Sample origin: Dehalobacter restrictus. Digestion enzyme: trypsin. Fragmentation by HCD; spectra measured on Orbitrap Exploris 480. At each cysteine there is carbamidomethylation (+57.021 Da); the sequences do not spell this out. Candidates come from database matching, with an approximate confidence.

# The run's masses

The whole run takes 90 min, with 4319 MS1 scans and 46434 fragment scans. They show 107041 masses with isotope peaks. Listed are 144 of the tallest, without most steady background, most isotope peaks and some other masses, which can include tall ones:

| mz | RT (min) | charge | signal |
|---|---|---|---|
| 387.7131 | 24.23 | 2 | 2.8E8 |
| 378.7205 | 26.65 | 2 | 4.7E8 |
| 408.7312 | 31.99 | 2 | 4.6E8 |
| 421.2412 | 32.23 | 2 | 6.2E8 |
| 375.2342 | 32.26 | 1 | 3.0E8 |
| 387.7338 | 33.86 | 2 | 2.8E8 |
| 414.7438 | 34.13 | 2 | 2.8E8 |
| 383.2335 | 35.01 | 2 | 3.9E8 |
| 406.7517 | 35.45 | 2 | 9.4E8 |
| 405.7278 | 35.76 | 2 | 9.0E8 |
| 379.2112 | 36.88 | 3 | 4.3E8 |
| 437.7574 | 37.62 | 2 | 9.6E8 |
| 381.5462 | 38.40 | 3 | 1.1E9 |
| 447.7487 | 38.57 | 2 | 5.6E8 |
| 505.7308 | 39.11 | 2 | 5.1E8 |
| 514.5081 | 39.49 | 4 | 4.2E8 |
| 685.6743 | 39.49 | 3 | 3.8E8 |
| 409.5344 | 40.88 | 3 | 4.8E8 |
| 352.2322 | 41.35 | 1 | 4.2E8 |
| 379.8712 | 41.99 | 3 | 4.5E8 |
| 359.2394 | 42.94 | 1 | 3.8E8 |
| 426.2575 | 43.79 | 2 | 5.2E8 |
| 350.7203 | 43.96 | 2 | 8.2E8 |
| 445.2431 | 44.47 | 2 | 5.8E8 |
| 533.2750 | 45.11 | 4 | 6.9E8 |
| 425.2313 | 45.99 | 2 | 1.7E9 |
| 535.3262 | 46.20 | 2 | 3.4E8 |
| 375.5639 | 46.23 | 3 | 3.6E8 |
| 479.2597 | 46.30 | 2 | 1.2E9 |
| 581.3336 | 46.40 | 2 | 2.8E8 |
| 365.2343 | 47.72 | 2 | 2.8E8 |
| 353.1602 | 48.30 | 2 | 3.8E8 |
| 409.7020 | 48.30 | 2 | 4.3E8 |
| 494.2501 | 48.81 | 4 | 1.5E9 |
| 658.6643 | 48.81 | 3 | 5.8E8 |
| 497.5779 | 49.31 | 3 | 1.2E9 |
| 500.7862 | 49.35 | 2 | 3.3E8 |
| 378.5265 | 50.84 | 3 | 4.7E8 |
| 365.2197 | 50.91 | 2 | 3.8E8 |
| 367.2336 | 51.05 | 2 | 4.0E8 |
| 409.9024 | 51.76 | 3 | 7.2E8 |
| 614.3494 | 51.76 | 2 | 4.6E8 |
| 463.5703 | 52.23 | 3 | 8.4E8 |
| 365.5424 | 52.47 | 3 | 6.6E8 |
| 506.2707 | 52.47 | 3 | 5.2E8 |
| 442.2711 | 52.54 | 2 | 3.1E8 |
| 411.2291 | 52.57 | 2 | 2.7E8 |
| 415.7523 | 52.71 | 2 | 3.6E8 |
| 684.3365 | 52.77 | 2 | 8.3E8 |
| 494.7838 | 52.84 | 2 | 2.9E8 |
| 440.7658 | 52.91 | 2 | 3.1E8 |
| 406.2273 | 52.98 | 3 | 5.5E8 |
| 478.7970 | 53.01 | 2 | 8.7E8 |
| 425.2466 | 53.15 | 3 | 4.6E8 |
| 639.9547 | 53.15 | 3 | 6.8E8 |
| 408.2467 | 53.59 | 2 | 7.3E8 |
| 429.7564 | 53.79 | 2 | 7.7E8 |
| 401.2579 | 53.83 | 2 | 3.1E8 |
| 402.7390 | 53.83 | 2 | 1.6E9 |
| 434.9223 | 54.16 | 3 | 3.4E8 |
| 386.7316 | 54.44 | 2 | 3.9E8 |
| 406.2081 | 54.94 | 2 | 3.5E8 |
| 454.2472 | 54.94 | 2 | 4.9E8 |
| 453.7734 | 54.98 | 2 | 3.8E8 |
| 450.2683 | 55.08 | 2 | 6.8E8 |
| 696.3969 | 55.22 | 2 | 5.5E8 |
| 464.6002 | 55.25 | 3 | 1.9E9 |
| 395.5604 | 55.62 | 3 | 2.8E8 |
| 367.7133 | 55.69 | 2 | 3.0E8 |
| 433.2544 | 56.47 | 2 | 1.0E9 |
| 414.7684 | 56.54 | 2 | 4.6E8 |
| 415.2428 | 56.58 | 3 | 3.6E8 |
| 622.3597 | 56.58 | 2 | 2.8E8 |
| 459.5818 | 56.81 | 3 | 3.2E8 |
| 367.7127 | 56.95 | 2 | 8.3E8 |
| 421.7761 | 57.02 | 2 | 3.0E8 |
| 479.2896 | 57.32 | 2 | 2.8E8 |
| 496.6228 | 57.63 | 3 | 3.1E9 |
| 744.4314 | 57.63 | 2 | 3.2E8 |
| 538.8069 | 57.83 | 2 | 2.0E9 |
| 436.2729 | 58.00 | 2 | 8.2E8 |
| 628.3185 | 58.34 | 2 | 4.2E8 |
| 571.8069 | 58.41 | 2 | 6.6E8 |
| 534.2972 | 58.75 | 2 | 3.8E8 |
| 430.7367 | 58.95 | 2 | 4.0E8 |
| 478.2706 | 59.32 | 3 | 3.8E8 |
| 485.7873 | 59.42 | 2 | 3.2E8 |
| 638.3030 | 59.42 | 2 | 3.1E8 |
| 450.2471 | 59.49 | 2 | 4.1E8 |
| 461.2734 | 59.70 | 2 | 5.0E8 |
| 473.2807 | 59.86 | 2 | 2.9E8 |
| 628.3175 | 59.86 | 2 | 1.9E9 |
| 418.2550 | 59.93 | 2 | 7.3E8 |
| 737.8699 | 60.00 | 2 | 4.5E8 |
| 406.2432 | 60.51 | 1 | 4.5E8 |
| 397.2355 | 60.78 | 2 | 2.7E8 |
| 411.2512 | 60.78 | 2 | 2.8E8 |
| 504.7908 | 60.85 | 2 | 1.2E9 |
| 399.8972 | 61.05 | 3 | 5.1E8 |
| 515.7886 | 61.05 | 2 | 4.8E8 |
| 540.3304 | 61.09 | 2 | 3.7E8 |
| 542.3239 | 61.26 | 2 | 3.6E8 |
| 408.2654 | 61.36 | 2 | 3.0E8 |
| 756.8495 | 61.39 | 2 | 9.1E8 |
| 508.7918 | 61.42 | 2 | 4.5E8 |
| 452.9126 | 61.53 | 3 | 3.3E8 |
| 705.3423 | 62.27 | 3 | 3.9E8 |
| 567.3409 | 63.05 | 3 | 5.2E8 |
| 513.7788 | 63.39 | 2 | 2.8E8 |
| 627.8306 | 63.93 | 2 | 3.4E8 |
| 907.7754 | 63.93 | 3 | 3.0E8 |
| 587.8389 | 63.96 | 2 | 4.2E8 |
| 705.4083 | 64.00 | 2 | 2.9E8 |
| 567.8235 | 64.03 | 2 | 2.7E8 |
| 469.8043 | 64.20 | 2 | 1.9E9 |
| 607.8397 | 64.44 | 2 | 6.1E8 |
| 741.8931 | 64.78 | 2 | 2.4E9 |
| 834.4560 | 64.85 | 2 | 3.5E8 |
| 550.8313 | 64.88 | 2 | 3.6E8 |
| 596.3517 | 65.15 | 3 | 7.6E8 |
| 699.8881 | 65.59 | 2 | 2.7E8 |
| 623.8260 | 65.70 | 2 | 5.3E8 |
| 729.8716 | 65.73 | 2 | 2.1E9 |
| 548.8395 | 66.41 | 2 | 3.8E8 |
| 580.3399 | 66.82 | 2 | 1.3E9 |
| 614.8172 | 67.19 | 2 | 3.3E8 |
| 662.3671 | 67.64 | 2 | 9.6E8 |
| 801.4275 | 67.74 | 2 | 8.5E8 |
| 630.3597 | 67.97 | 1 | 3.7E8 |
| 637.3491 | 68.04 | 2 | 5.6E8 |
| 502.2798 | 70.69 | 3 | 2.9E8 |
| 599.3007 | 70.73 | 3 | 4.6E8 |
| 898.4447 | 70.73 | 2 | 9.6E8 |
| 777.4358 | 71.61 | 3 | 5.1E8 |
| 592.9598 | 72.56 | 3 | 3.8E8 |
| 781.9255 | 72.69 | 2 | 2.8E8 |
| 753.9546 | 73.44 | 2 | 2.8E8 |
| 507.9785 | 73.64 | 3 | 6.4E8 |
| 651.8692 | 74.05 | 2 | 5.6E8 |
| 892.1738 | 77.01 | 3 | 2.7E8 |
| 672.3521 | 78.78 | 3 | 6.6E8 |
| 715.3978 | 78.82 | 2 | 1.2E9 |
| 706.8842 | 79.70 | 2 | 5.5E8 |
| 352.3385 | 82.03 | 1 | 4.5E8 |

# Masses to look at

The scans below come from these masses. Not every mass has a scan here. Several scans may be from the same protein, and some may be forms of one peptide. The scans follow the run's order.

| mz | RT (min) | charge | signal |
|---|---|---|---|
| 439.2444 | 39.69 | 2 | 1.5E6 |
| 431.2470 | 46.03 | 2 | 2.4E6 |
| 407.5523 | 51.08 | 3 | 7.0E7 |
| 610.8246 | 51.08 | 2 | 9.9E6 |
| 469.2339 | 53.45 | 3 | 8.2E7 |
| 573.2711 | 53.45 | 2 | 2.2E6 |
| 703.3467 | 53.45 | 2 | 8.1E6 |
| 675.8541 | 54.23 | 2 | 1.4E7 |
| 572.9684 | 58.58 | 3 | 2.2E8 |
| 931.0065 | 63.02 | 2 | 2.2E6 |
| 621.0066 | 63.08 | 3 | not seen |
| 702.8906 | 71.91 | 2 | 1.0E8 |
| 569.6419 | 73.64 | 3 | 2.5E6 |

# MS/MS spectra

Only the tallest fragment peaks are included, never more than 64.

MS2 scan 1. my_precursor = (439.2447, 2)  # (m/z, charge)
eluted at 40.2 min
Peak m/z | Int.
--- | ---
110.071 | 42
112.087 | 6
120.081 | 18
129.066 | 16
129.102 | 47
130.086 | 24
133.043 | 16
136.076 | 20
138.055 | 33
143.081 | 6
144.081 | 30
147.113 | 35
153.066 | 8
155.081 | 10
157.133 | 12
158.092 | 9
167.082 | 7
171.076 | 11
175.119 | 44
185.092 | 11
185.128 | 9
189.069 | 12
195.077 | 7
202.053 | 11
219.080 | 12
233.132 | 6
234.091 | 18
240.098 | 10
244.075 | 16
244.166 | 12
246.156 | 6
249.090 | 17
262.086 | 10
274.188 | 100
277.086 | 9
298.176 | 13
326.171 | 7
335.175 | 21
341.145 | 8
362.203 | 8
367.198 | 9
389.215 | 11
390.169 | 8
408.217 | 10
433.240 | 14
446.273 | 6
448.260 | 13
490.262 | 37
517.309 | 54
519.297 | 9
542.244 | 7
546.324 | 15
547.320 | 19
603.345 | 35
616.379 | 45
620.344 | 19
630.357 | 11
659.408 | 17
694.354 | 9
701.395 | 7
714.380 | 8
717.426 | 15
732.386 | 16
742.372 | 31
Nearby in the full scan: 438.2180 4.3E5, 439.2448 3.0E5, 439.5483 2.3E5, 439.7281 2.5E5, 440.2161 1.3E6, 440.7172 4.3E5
Fragment ions:
147.113  y1
362.203  y4
433.240  y5
546.324  y6
659.408  y7
219.080  b2
129.102  y1-H2O
130.086  y1-NH3
155.081  b2-CH4SO
Call: AM(+15.99)IIAAGSK, fairly confident, 90%
Source protein: Thioredoxin reductase (trxB, A0A857DGQ2)

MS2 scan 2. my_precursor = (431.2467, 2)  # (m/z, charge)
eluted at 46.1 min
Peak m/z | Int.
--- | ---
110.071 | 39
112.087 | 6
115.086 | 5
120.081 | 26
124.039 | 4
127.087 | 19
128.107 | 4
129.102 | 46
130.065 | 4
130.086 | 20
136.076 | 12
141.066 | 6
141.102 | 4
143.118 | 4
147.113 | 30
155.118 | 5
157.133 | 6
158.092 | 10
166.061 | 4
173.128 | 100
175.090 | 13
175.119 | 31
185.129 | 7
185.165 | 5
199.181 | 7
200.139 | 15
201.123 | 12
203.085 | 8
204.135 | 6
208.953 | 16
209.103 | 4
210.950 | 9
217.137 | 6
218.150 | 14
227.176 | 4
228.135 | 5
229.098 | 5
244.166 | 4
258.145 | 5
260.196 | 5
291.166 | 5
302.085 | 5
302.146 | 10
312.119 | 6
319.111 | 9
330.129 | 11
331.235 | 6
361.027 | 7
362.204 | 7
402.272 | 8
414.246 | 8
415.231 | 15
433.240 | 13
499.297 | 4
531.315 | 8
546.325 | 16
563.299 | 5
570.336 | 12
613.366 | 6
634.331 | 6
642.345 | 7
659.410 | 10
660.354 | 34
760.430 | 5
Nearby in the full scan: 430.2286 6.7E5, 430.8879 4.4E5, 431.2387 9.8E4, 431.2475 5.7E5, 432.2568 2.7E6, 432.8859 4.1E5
Relative to scan 1, this peptide measures about 16.00 Da lighter. Recurring here: scan 1's y1, y4, y5, y6 and y7. Moved by the same mass: scan 1's b2 to 203.085.
Fragment ions:
147.113  y1
291.166  y3
362.204  y4
433.240  y5
546.325  y6
659.410  y7
203.085  b2
129.102  y1-H2O
130.086  y1-NH3
415.231  y5-H2O
175.090  a2
Call: AMIIAAGSK, confident, 99%
Source protein: Thioredoxin reductase (trxB, A0A857DGQ2)

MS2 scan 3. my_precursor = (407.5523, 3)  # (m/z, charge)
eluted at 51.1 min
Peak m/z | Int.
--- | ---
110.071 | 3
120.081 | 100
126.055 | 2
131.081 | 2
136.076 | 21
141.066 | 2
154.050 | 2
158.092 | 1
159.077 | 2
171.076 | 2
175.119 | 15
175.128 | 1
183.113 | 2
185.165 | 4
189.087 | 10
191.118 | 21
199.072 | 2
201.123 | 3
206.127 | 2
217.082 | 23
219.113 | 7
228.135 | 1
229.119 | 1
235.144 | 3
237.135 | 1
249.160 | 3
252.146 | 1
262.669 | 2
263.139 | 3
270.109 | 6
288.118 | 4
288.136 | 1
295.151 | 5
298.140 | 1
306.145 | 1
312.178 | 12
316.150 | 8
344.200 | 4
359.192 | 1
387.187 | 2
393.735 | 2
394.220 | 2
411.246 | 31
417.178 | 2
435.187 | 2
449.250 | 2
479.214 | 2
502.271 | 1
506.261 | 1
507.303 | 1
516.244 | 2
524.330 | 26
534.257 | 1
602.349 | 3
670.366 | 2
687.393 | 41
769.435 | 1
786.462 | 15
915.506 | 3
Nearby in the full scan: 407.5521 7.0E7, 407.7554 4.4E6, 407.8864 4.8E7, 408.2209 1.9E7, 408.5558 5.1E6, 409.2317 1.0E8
Fragment ions:
175.119  y1
312.178  y2
411.246  y3
206.127  y3++
524.330  y4
262.669  y4++
687.393  y5
344.200  y5++
786.462  y6
393.735  y6++
915.506  y7
219.113  b2
306.145  b3
435.187  b4
534.257  b5
158.092  y1-NH3
295.151  y2-NH3
394.220  y3-NH3
507.303  y4-NH3
670.366  y5-NH3
769.435  y6-NH3
449.250  y7-H2O++
288.136  b3-H2O
417.178  b4-H2O
516.244  b5-H2O
191.118  a2
506.261  a5
131.081  internal AS-CO
141.066  internal AS-H2O
159.077  internal AS
189.087  internal SE-CO
199.072  internal SE-H2O
201.123  internal EV-CO
217.082  internal SE
229.119  internal EV
235.144  internal VY-CO
237.135  internal VH
263.139  internal VY
270.109  internal ASE-H2O
288.118  internal ASE
298.140  internal SEV-H2O
316.150  internal SEV
387.187  internal ASEV
479.214  internal SEVY
110.071  immonium H
120.081  immonium F
136.076  immonium Y
Call: FASEVYIVHR, confident, 99%
Source protein: Thioredoxin reductase (trxB, A0A857DGQ2)

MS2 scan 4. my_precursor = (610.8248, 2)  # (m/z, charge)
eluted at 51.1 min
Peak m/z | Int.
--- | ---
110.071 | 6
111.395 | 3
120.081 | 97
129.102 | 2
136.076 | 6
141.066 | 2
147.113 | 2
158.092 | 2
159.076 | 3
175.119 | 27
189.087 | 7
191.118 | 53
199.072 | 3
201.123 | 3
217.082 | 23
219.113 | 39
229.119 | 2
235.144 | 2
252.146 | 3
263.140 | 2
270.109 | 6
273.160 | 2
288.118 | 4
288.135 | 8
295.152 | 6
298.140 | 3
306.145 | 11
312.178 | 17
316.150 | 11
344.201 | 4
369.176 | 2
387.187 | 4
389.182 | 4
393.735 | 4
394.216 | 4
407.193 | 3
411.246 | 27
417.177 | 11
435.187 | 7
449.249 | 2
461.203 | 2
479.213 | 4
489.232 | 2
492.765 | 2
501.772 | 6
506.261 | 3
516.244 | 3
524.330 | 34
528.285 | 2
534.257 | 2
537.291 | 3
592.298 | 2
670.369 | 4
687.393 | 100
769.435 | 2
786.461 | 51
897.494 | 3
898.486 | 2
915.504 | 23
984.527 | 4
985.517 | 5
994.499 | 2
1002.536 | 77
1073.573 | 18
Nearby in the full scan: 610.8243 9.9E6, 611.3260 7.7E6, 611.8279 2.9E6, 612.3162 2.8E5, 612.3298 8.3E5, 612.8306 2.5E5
The same neutral mass as scan 3, at another charge and at about the same time. Shared peaks include that scan's y2, y3, y4, y5, y5++, y6, y6++ and y7.
Fragment ions:
175.119  y1
312.178  y2
411.246  y3
524.330  y4
687.393  y5
344.201  y5++
786.461  y6
393.735  y6++
915.504  y7
1002.536  y8
501.772  y8++
1073.573  y9
537.291  y9++
219.113  b2
306.145  b3
435.187  b4
534.257  b5
158.092  y1-NH3
295.152  y2-NH3
394.216  y3-NH3
670.369  y5-NH3
769.435  y6-NH3
897.494  y7-H2O
898.486  y7-NH3
449.249  y7-H2O++
984.527  y8-H2O
985.517  y8-NH3
492.765  y8-H2O++
528.285  y9-H2O++
288.135  b3-H2O
417.177  b4-H2O
516.244  b5-H2O
191.118  a2
407.193  a4
506.261  a5
141.066  internal AS-H2O
159.076  internal AS
189.087  internal SE-CO
199.072  internal SE-H2O
201.123  internal EV-CO
217.082  internal SE
229.119  internal EV
235.144  internal VY-CO
263.140  internal VY
270.109  internal ASE-H2O
288.118  internal ASE
298.140  internal SEV-H2O
316.150  internal SEV
387.187  internal ASEV
479.213  internal SEVY
110.071  immonium H
120.081  immonium F
136.076  immonium Y
Call: FASEVYIVHR, confident, 99%
Source protein: Thioredoxin reductase (trxB, A0A857DGQ2)

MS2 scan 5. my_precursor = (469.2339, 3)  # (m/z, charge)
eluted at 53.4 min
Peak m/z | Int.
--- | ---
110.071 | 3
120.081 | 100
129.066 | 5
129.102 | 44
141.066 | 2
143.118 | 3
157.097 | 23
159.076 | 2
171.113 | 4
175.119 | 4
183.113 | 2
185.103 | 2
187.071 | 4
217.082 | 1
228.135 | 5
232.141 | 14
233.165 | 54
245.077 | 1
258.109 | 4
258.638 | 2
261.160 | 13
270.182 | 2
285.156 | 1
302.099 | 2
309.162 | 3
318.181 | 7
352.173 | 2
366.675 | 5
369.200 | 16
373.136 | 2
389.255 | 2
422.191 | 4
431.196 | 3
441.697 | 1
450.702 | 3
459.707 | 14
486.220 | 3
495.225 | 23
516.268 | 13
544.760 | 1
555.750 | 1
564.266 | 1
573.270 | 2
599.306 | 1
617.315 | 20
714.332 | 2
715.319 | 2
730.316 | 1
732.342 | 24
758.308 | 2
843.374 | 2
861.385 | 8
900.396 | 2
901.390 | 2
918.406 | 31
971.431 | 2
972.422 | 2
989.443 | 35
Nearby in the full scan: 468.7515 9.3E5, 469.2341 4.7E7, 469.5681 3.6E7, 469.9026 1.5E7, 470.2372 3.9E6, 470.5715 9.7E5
Fragment ions:
175.119  y1
232.141  y2
369.200  y3
185.103  y3++
516.268  y4
258.638  y4++
617.315  y5
309.162  y5++
732.342  y6
366.675  y6++
861.385  y7
431.196  y7++
918.406  y8
459.707  y8++
989.443  y9
495.225  y9++
544.760  y10++
573.270  y11++
261.160  b2
318.181  b3
352.173  y3-NH3
599.306  y5-H2O
714.332  y6-H2O
715.319  y6-NH3
843.374  y7-H2O
422.191  y7-H2O++
900.396  y8-H2O
450.702  y8-H2O++
971.431  y9-H2O
972.422  y9-NH3
486.220  y9-H2O++
564.266  y11-H2O++
233.165  a2
129.066  internal AG
129.102  internal GV-CO
143.118  internal LG-CO
157.097  internal GV
159.076  internal GE-CO
171.113  internal LG
187.071  internal GE
217.082  internal DT
228.135  internal GVA
245.077  internal ED
258.109  internal AGE
270.182  internal LGV
285.156  internal GVAG
302.099  internal GED
373.136  internal AGED
110.071  immonium H
120.081  immonium F
Call: FLGVAGEDTFHGR, confident, 99%
Source protein: Thioredoxin reductase (trxB, A0A857DGQ2)

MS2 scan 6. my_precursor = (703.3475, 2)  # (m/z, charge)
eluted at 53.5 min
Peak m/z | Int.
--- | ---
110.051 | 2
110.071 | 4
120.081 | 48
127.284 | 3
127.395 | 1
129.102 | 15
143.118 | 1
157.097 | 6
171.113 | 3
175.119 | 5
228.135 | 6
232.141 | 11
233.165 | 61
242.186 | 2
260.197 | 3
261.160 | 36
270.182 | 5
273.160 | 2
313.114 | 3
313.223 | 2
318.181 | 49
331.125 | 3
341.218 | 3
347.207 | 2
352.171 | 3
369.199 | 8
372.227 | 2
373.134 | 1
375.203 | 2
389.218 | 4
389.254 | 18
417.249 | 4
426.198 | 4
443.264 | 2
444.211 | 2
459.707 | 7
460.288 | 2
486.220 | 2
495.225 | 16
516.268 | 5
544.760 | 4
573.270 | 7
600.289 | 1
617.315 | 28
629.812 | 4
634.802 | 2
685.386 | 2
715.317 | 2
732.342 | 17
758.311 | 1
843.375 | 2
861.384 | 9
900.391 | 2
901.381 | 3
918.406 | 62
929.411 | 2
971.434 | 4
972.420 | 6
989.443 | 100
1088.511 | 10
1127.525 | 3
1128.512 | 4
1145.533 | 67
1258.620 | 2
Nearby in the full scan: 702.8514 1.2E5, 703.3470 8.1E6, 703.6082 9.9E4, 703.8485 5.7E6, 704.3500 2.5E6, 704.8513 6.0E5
The same neutral mass as scan 5, in a different charge state and at about the same time. Shared peaks include that scan's y6, y7, y8, y8++, y9, y9++, y10++ and y11++.
Fragment ions:
175.119  y1
232.141  y2
369.199  y3
516.268  y4
617.315  y5
732.342  y6
861.384  y7
918.406  y8
459.707  y8++
989.443  y9
495.225  y9++
1088.511  y10
544.760  y10++
1145.533  y11
573.270  y11++
1258.620  y12
629.812  y12++
261.160  b2
318.181  b3
417.249  b4
352.171  y3-NH3
600.289  y5-NH3
715.317  y6-NH3
843.375  y7-H2O
900.391  y8-H2O
901.381  y8-NH3
971.434  y9-H2O
972.420  y9-NH3
486.220  y9-H2O++
1127.525  y11-H2O
1128.512  y11-NH3
233.165  a2
389.254  a4
129.102  internal GV-CO
143.118  internal LG-CO
157.097  internal GV
171.113  internal LG
228.135  internal GVA
270.182  internal LGV
341.218  internal LGVA
373.134  internal AGED
110.071  immonium H
120.081  immonium F
Call: FLGVAGEDTFHGR, confident, 99%
Source protein: Thioredoxin reductase (trxB, A0A857DGQ2)

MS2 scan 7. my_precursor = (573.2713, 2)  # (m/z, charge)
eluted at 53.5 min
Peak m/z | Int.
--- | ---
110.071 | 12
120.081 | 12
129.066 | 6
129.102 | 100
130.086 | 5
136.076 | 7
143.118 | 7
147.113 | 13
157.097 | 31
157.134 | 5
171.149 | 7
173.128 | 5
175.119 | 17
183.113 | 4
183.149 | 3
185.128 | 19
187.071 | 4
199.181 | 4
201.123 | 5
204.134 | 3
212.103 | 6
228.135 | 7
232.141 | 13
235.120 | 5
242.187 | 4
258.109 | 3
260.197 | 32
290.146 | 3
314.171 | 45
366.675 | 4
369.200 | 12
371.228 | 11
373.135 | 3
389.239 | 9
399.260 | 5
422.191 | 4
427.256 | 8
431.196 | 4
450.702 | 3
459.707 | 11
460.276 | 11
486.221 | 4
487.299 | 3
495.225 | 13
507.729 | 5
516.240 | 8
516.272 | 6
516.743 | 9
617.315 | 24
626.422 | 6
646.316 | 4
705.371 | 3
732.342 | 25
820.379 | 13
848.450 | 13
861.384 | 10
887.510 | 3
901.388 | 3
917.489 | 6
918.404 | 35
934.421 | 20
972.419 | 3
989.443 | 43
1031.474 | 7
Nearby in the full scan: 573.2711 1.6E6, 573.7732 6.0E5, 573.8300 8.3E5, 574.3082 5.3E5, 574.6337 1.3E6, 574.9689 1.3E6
Relative to scan 5, this peptide measures about 260.15 Da lighter. The two peak together, so the shorter may have broken off the longer in the ion source. Shared peaks include scan 5's y6, y6++, y7, y7++, y8, y8++, y9 and y9++.
Fragment ions:
175.119  y1
232.141  y2
369.200  y3
516.272  y4
617.315  y5
732.342  y6
366.675  y6++
861.384  y7
431.196  y7++
918.404  y8
459.707  y8++
989.443  y9
495.225  y9++
157.097  b2
228.135  b3
422.191  y7-H2O++
450.702  y8-H2O++
972.419  y9-NH3
129.102  a2
129.066  internal AG
187.071  internal GE
258.109  internal AGE
373.135  internal AGED
110.071  immonium H
120.081  immonium F
Call: GVAGEDTFHGR, confident, 99%
Source protein: Thioredoxin reductase (trxB, A0A857DGQ2)

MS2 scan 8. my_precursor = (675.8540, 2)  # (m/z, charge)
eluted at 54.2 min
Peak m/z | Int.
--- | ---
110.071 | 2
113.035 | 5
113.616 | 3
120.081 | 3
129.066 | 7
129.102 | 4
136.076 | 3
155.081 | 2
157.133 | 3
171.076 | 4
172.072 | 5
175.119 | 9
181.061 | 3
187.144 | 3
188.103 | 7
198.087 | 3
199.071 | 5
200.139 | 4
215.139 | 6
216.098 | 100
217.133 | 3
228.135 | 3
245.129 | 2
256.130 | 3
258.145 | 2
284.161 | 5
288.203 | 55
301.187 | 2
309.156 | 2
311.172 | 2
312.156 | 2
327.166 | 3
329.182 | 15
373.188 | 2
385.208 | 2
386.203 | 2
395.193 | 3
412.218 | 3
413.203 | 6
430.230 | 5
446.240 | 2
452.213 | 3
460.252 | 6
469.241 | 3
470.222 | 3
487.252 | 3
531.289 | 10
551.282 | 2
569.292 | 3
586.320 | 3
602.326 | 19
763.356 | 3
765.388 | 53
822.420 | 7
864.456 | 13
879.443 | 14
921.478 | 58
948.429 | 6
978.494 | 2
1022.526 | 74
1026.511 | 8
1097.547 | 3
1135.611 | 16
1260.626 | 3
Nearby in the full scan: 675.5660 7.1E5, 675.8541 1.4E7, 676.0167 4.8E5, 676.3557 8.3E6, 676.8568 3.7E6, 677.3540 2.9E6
Fragment ions:
175.119  y1
288.203  y2
460.252  y4
531.289  y5
602.326  y6
765.388  y7
864.456  y8
921.478  y9
1022.526  y10
1135.611  y11
216.098  b2
329.182  b3
430.230  b4
487.252  b5
586.320  b6
386.203  y3-NH3
198.087  b2-H2O
199.071  b2-NH3
311.172  b3-H2O
312.156  b3-NH3
412.218  b4-H2O
413.203  b4-NH3
469.241  b5-H2O
470.222  b5-NH3
569.292  b6-NH3
188.103  a2
301.187  a3
129.066  internal AG
187.144  internal IT-CO
200.139  internal NI-CO
215.139  internal IT
228.135  internal NI
258.145  internal TGV
136.076  immonium Y
Call: TNITGVYAAGDIR, confident, 99%
Source protein: Thioredoxin reductase (trxB, A0A857DGQ2)

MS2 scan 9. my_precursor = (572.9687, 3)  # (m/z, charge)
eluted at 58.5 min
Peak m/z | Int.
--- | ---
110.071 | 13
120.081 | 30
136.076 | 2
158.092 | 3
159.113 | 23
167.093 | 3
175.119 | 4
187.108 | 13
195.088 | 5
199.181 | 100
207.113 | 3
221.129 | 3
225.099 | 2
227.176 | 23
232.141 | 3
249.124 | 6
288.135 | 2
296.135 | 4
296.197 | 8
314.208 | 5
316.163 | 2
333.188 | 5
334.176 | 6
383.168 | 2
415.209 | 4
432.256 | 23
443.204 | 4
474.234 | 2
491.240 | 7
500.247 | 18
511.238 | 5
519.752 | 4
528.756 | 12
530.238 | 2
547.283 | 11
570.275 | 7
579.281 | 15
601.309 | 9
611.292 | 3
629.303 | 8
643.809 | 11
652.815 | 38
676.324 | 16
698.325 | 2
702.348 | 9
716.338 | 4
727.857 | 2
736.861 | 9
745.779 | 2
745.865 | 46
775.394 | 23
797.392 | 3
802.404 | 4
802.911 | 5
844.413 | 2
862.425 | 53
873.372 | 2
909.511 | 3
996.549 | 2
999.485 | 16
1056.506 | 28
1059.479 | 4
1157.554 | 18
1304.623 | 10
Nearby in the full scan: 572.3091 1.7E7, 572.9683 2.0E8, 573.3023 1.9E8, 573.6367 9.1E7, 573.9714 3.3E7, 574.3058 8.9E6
Fragment ions: none made
Call: unknown

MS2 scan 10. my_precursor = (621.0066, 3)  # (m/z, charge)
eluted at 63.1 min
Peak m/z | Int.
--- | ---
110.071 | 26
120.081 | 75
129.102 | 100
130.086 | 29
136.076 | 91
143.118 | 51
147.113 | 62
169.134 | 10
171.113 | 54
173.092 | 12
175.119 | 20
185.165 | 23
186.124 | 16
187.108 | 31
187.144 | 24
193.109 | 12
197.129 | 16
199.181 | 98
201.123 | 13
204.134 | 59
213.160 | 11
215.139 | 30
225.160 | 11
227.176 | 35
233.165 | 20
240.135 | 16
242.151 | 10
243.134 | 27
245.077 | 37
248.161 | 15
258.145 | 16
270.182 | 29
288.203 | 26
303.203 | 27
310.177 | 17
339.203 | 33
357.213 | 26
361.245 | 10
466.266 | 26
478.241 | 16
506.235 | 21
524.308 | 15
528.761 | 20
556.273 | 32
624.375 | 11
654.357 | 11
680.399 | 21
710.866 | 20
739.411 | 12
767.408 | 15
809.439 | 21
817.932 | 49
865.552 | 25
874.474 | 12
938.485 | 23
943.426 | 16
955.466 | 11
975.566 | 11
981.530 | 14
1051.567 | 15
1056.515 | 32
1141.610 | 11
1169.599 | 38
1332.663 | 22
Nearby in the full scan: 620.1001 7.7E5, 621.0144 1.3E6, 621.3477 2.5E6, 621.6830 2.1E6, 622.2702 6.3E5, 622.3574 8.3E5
Fragment ions:
147.113  y1
248.161  y2
361.245  y3
524.308  y4
680.399  y6
809.439  y7
938.485  y8
1051.567  y9
171.113  b2
270.182  b3
739.411  b9
129.102  y1-H2O
130.086  y1-NH3
143.118  a2
136.076  immonium Y
Call: VAVIGGGNAALEEGVYLTK, confident, 99%
Source protein: Thioredoxin reductase (trxB, A0A857DGQ2)

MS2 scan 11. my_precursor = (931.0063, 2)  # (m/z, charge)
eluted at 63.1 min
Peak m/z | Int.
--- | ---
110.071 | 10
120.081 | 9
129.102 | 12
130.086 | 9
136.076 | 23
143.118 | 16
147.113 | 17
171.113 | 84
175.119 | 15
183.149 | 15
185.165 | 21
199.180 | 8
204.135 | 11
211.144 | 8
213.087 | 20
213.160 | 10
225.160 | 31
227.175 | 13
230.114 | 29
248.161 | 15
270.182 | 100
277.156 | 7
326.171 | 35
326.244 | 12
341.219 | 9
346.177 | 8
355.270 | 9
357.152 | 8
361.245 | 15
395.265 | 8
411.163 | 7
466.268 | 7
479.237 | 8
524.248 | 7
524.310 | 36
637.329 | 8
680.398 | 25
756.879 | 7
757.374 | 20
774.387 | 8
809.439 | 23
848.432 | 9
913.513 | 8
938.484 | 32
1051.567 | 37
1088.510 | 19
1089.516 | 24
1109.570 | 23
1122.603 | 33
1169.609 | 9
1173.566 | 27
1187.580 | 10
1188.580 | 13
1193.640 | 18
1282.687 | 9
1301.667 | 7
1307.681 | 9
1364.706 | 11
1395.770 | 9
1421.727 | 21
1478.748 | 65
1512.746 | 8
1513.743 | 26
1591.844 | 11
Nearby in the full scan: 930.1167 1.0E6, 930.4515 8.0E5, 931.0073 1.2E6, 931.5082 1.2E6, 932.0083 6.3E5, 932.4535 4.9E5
The same neutral mass as scan 10, in a different charge state and at about the same time. Shared peaks include that scan's y1, y2, y3, y4, y6, y7, y8 and y9.
Fragment ions:
147.113  y1
248.161  y2
361.245  y3
524.310  y4
680.398  y6
809.439  y7
938.484  y8
1051.567  y9
1122.603  y10
1193.640  y11
1307.681  y12
1364.706  y13
1421.727  y14
1478.748  y15
1591.844  y16
171.113  b2
270.182  b3
129.102  y1-H2O
130.086  y1-NH3
143.118  a2
185.165  internal VI-CO
213.160  internal VI
277.156  internal YL
341.219  internal AVIG
136.076  immonium Y
Call: VAVIGGGNAALEEGVYLTK, confident, 99%
Source protein: Thioredoxin reductase (trxB, A0A857DGQ2)

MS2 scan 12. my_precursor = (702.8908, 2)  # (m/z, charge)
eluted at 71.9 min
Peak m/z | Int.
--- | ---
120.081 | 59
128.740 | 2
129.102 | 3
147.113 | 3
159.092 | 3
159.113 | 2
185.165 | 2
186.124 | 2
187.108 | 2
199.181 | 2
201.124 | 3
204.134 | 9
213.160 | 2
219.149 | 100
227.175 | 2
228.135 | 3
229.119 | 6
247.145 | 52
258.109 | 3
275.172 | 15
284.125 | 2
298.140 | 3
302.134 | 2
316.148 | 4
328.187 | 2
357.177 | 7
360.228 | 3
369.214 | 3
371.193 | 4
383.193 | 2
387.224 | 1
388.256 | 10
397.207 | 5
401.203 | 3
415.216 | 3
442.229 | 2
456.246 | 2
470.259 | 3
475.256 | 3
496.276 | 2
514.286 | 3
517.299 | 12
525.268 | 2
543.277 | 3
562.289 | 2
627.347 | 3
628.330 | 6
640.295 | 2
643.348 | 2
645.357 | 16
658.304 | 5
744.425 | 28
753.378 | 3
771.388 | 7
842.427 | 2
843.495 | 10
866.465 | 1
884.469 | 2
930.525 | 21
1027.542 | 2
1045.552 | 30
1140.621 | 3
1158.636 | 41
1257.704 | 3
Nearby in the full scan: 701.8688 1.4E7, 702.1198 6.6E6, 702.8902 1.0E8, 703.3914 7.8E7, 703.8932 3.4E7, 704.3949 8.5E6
Fragment ions:
147.113  y1
204.134  y2
275.172  y3
388.256  y4
517.299  y5
645.357  y6
744.425  y7
843.495  y8
930.525  y9
1045.552  y10
1158.636  y11
1257.704  y12
247.145  b2
360.228  b3
475.256  b4
562.289  b5
129.102  y1-H2O
186.124  y2-H2O
187.108  y2-NH3
627.347  y6-H2O
628.330  y6-NH3
1027.542  y10-H2O
1140.621  y11-H2O
643.348  b6-H2O
219.149  a2
185.165  internal VL-CO
201.124  internal LD-CO
213.160  internal VL
228.135  internal VQ
229.119  internal LD
258.109  internal QE
284.125  internal DSV-H2O
298.140  internal LDS-H2O
302.134  internal DSV
316.148  internal LDS
328.187  internal VLD
357.177  internal VQE
371.193  internal QEI
401.203  internal DSVV
415.216  internal VLDS
442.229  internal QEIA
456.246  internal VVQE
470.259  internal VQEI
120.081  immonium F
Call: FVLDSVVQEIAGK, confident, 99%
Source protein: Thioredoxin reductase (trxB, A0A857DGQ2)

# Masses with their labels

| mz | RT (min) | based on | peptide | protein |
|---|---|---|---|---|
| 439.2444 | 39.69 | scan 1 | AM(+15.99)IIAAGSK | trxB |
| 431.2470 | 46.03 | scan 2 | AMIIAAGSK | trxB |
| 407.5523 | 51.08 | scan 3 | FASEVYIVHR | trxB |
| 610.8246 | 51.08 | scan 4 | FASEVYIVHR | trxB |
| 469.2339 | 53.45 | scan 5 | FLGVAGEDTFHGR | trxB |
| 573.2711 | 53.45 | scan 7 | GVAGEDTFHGR | trxB |
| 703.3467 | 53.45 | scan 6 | FLGVAGEDTFHGR | trxB |
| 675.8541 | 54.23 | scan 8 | TNITGVYAAGDIR | trxB |
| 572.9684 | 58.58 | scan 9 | no label | - |
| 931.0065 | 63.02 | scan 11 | VAVIGGGNAALEEGVYLTK | trxB |
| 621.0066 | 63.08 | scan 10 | VAVIGGGNAALEEGVYLTK | trxB |
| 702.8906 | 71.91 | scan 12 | FVLDSVVQEIAGK | trxB |
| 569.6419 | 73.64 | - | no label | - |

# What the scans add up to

- Scans 1, 2, 3, 4, 5, 6, 7, 8, 10, 11 and 12: 7 peptides of Thioredoxin reductase (trxB, A0A857DGQ2). These scans cover residues 103-111, 114-126, 144-172, 194-206 and 263-275 of its 304 residues.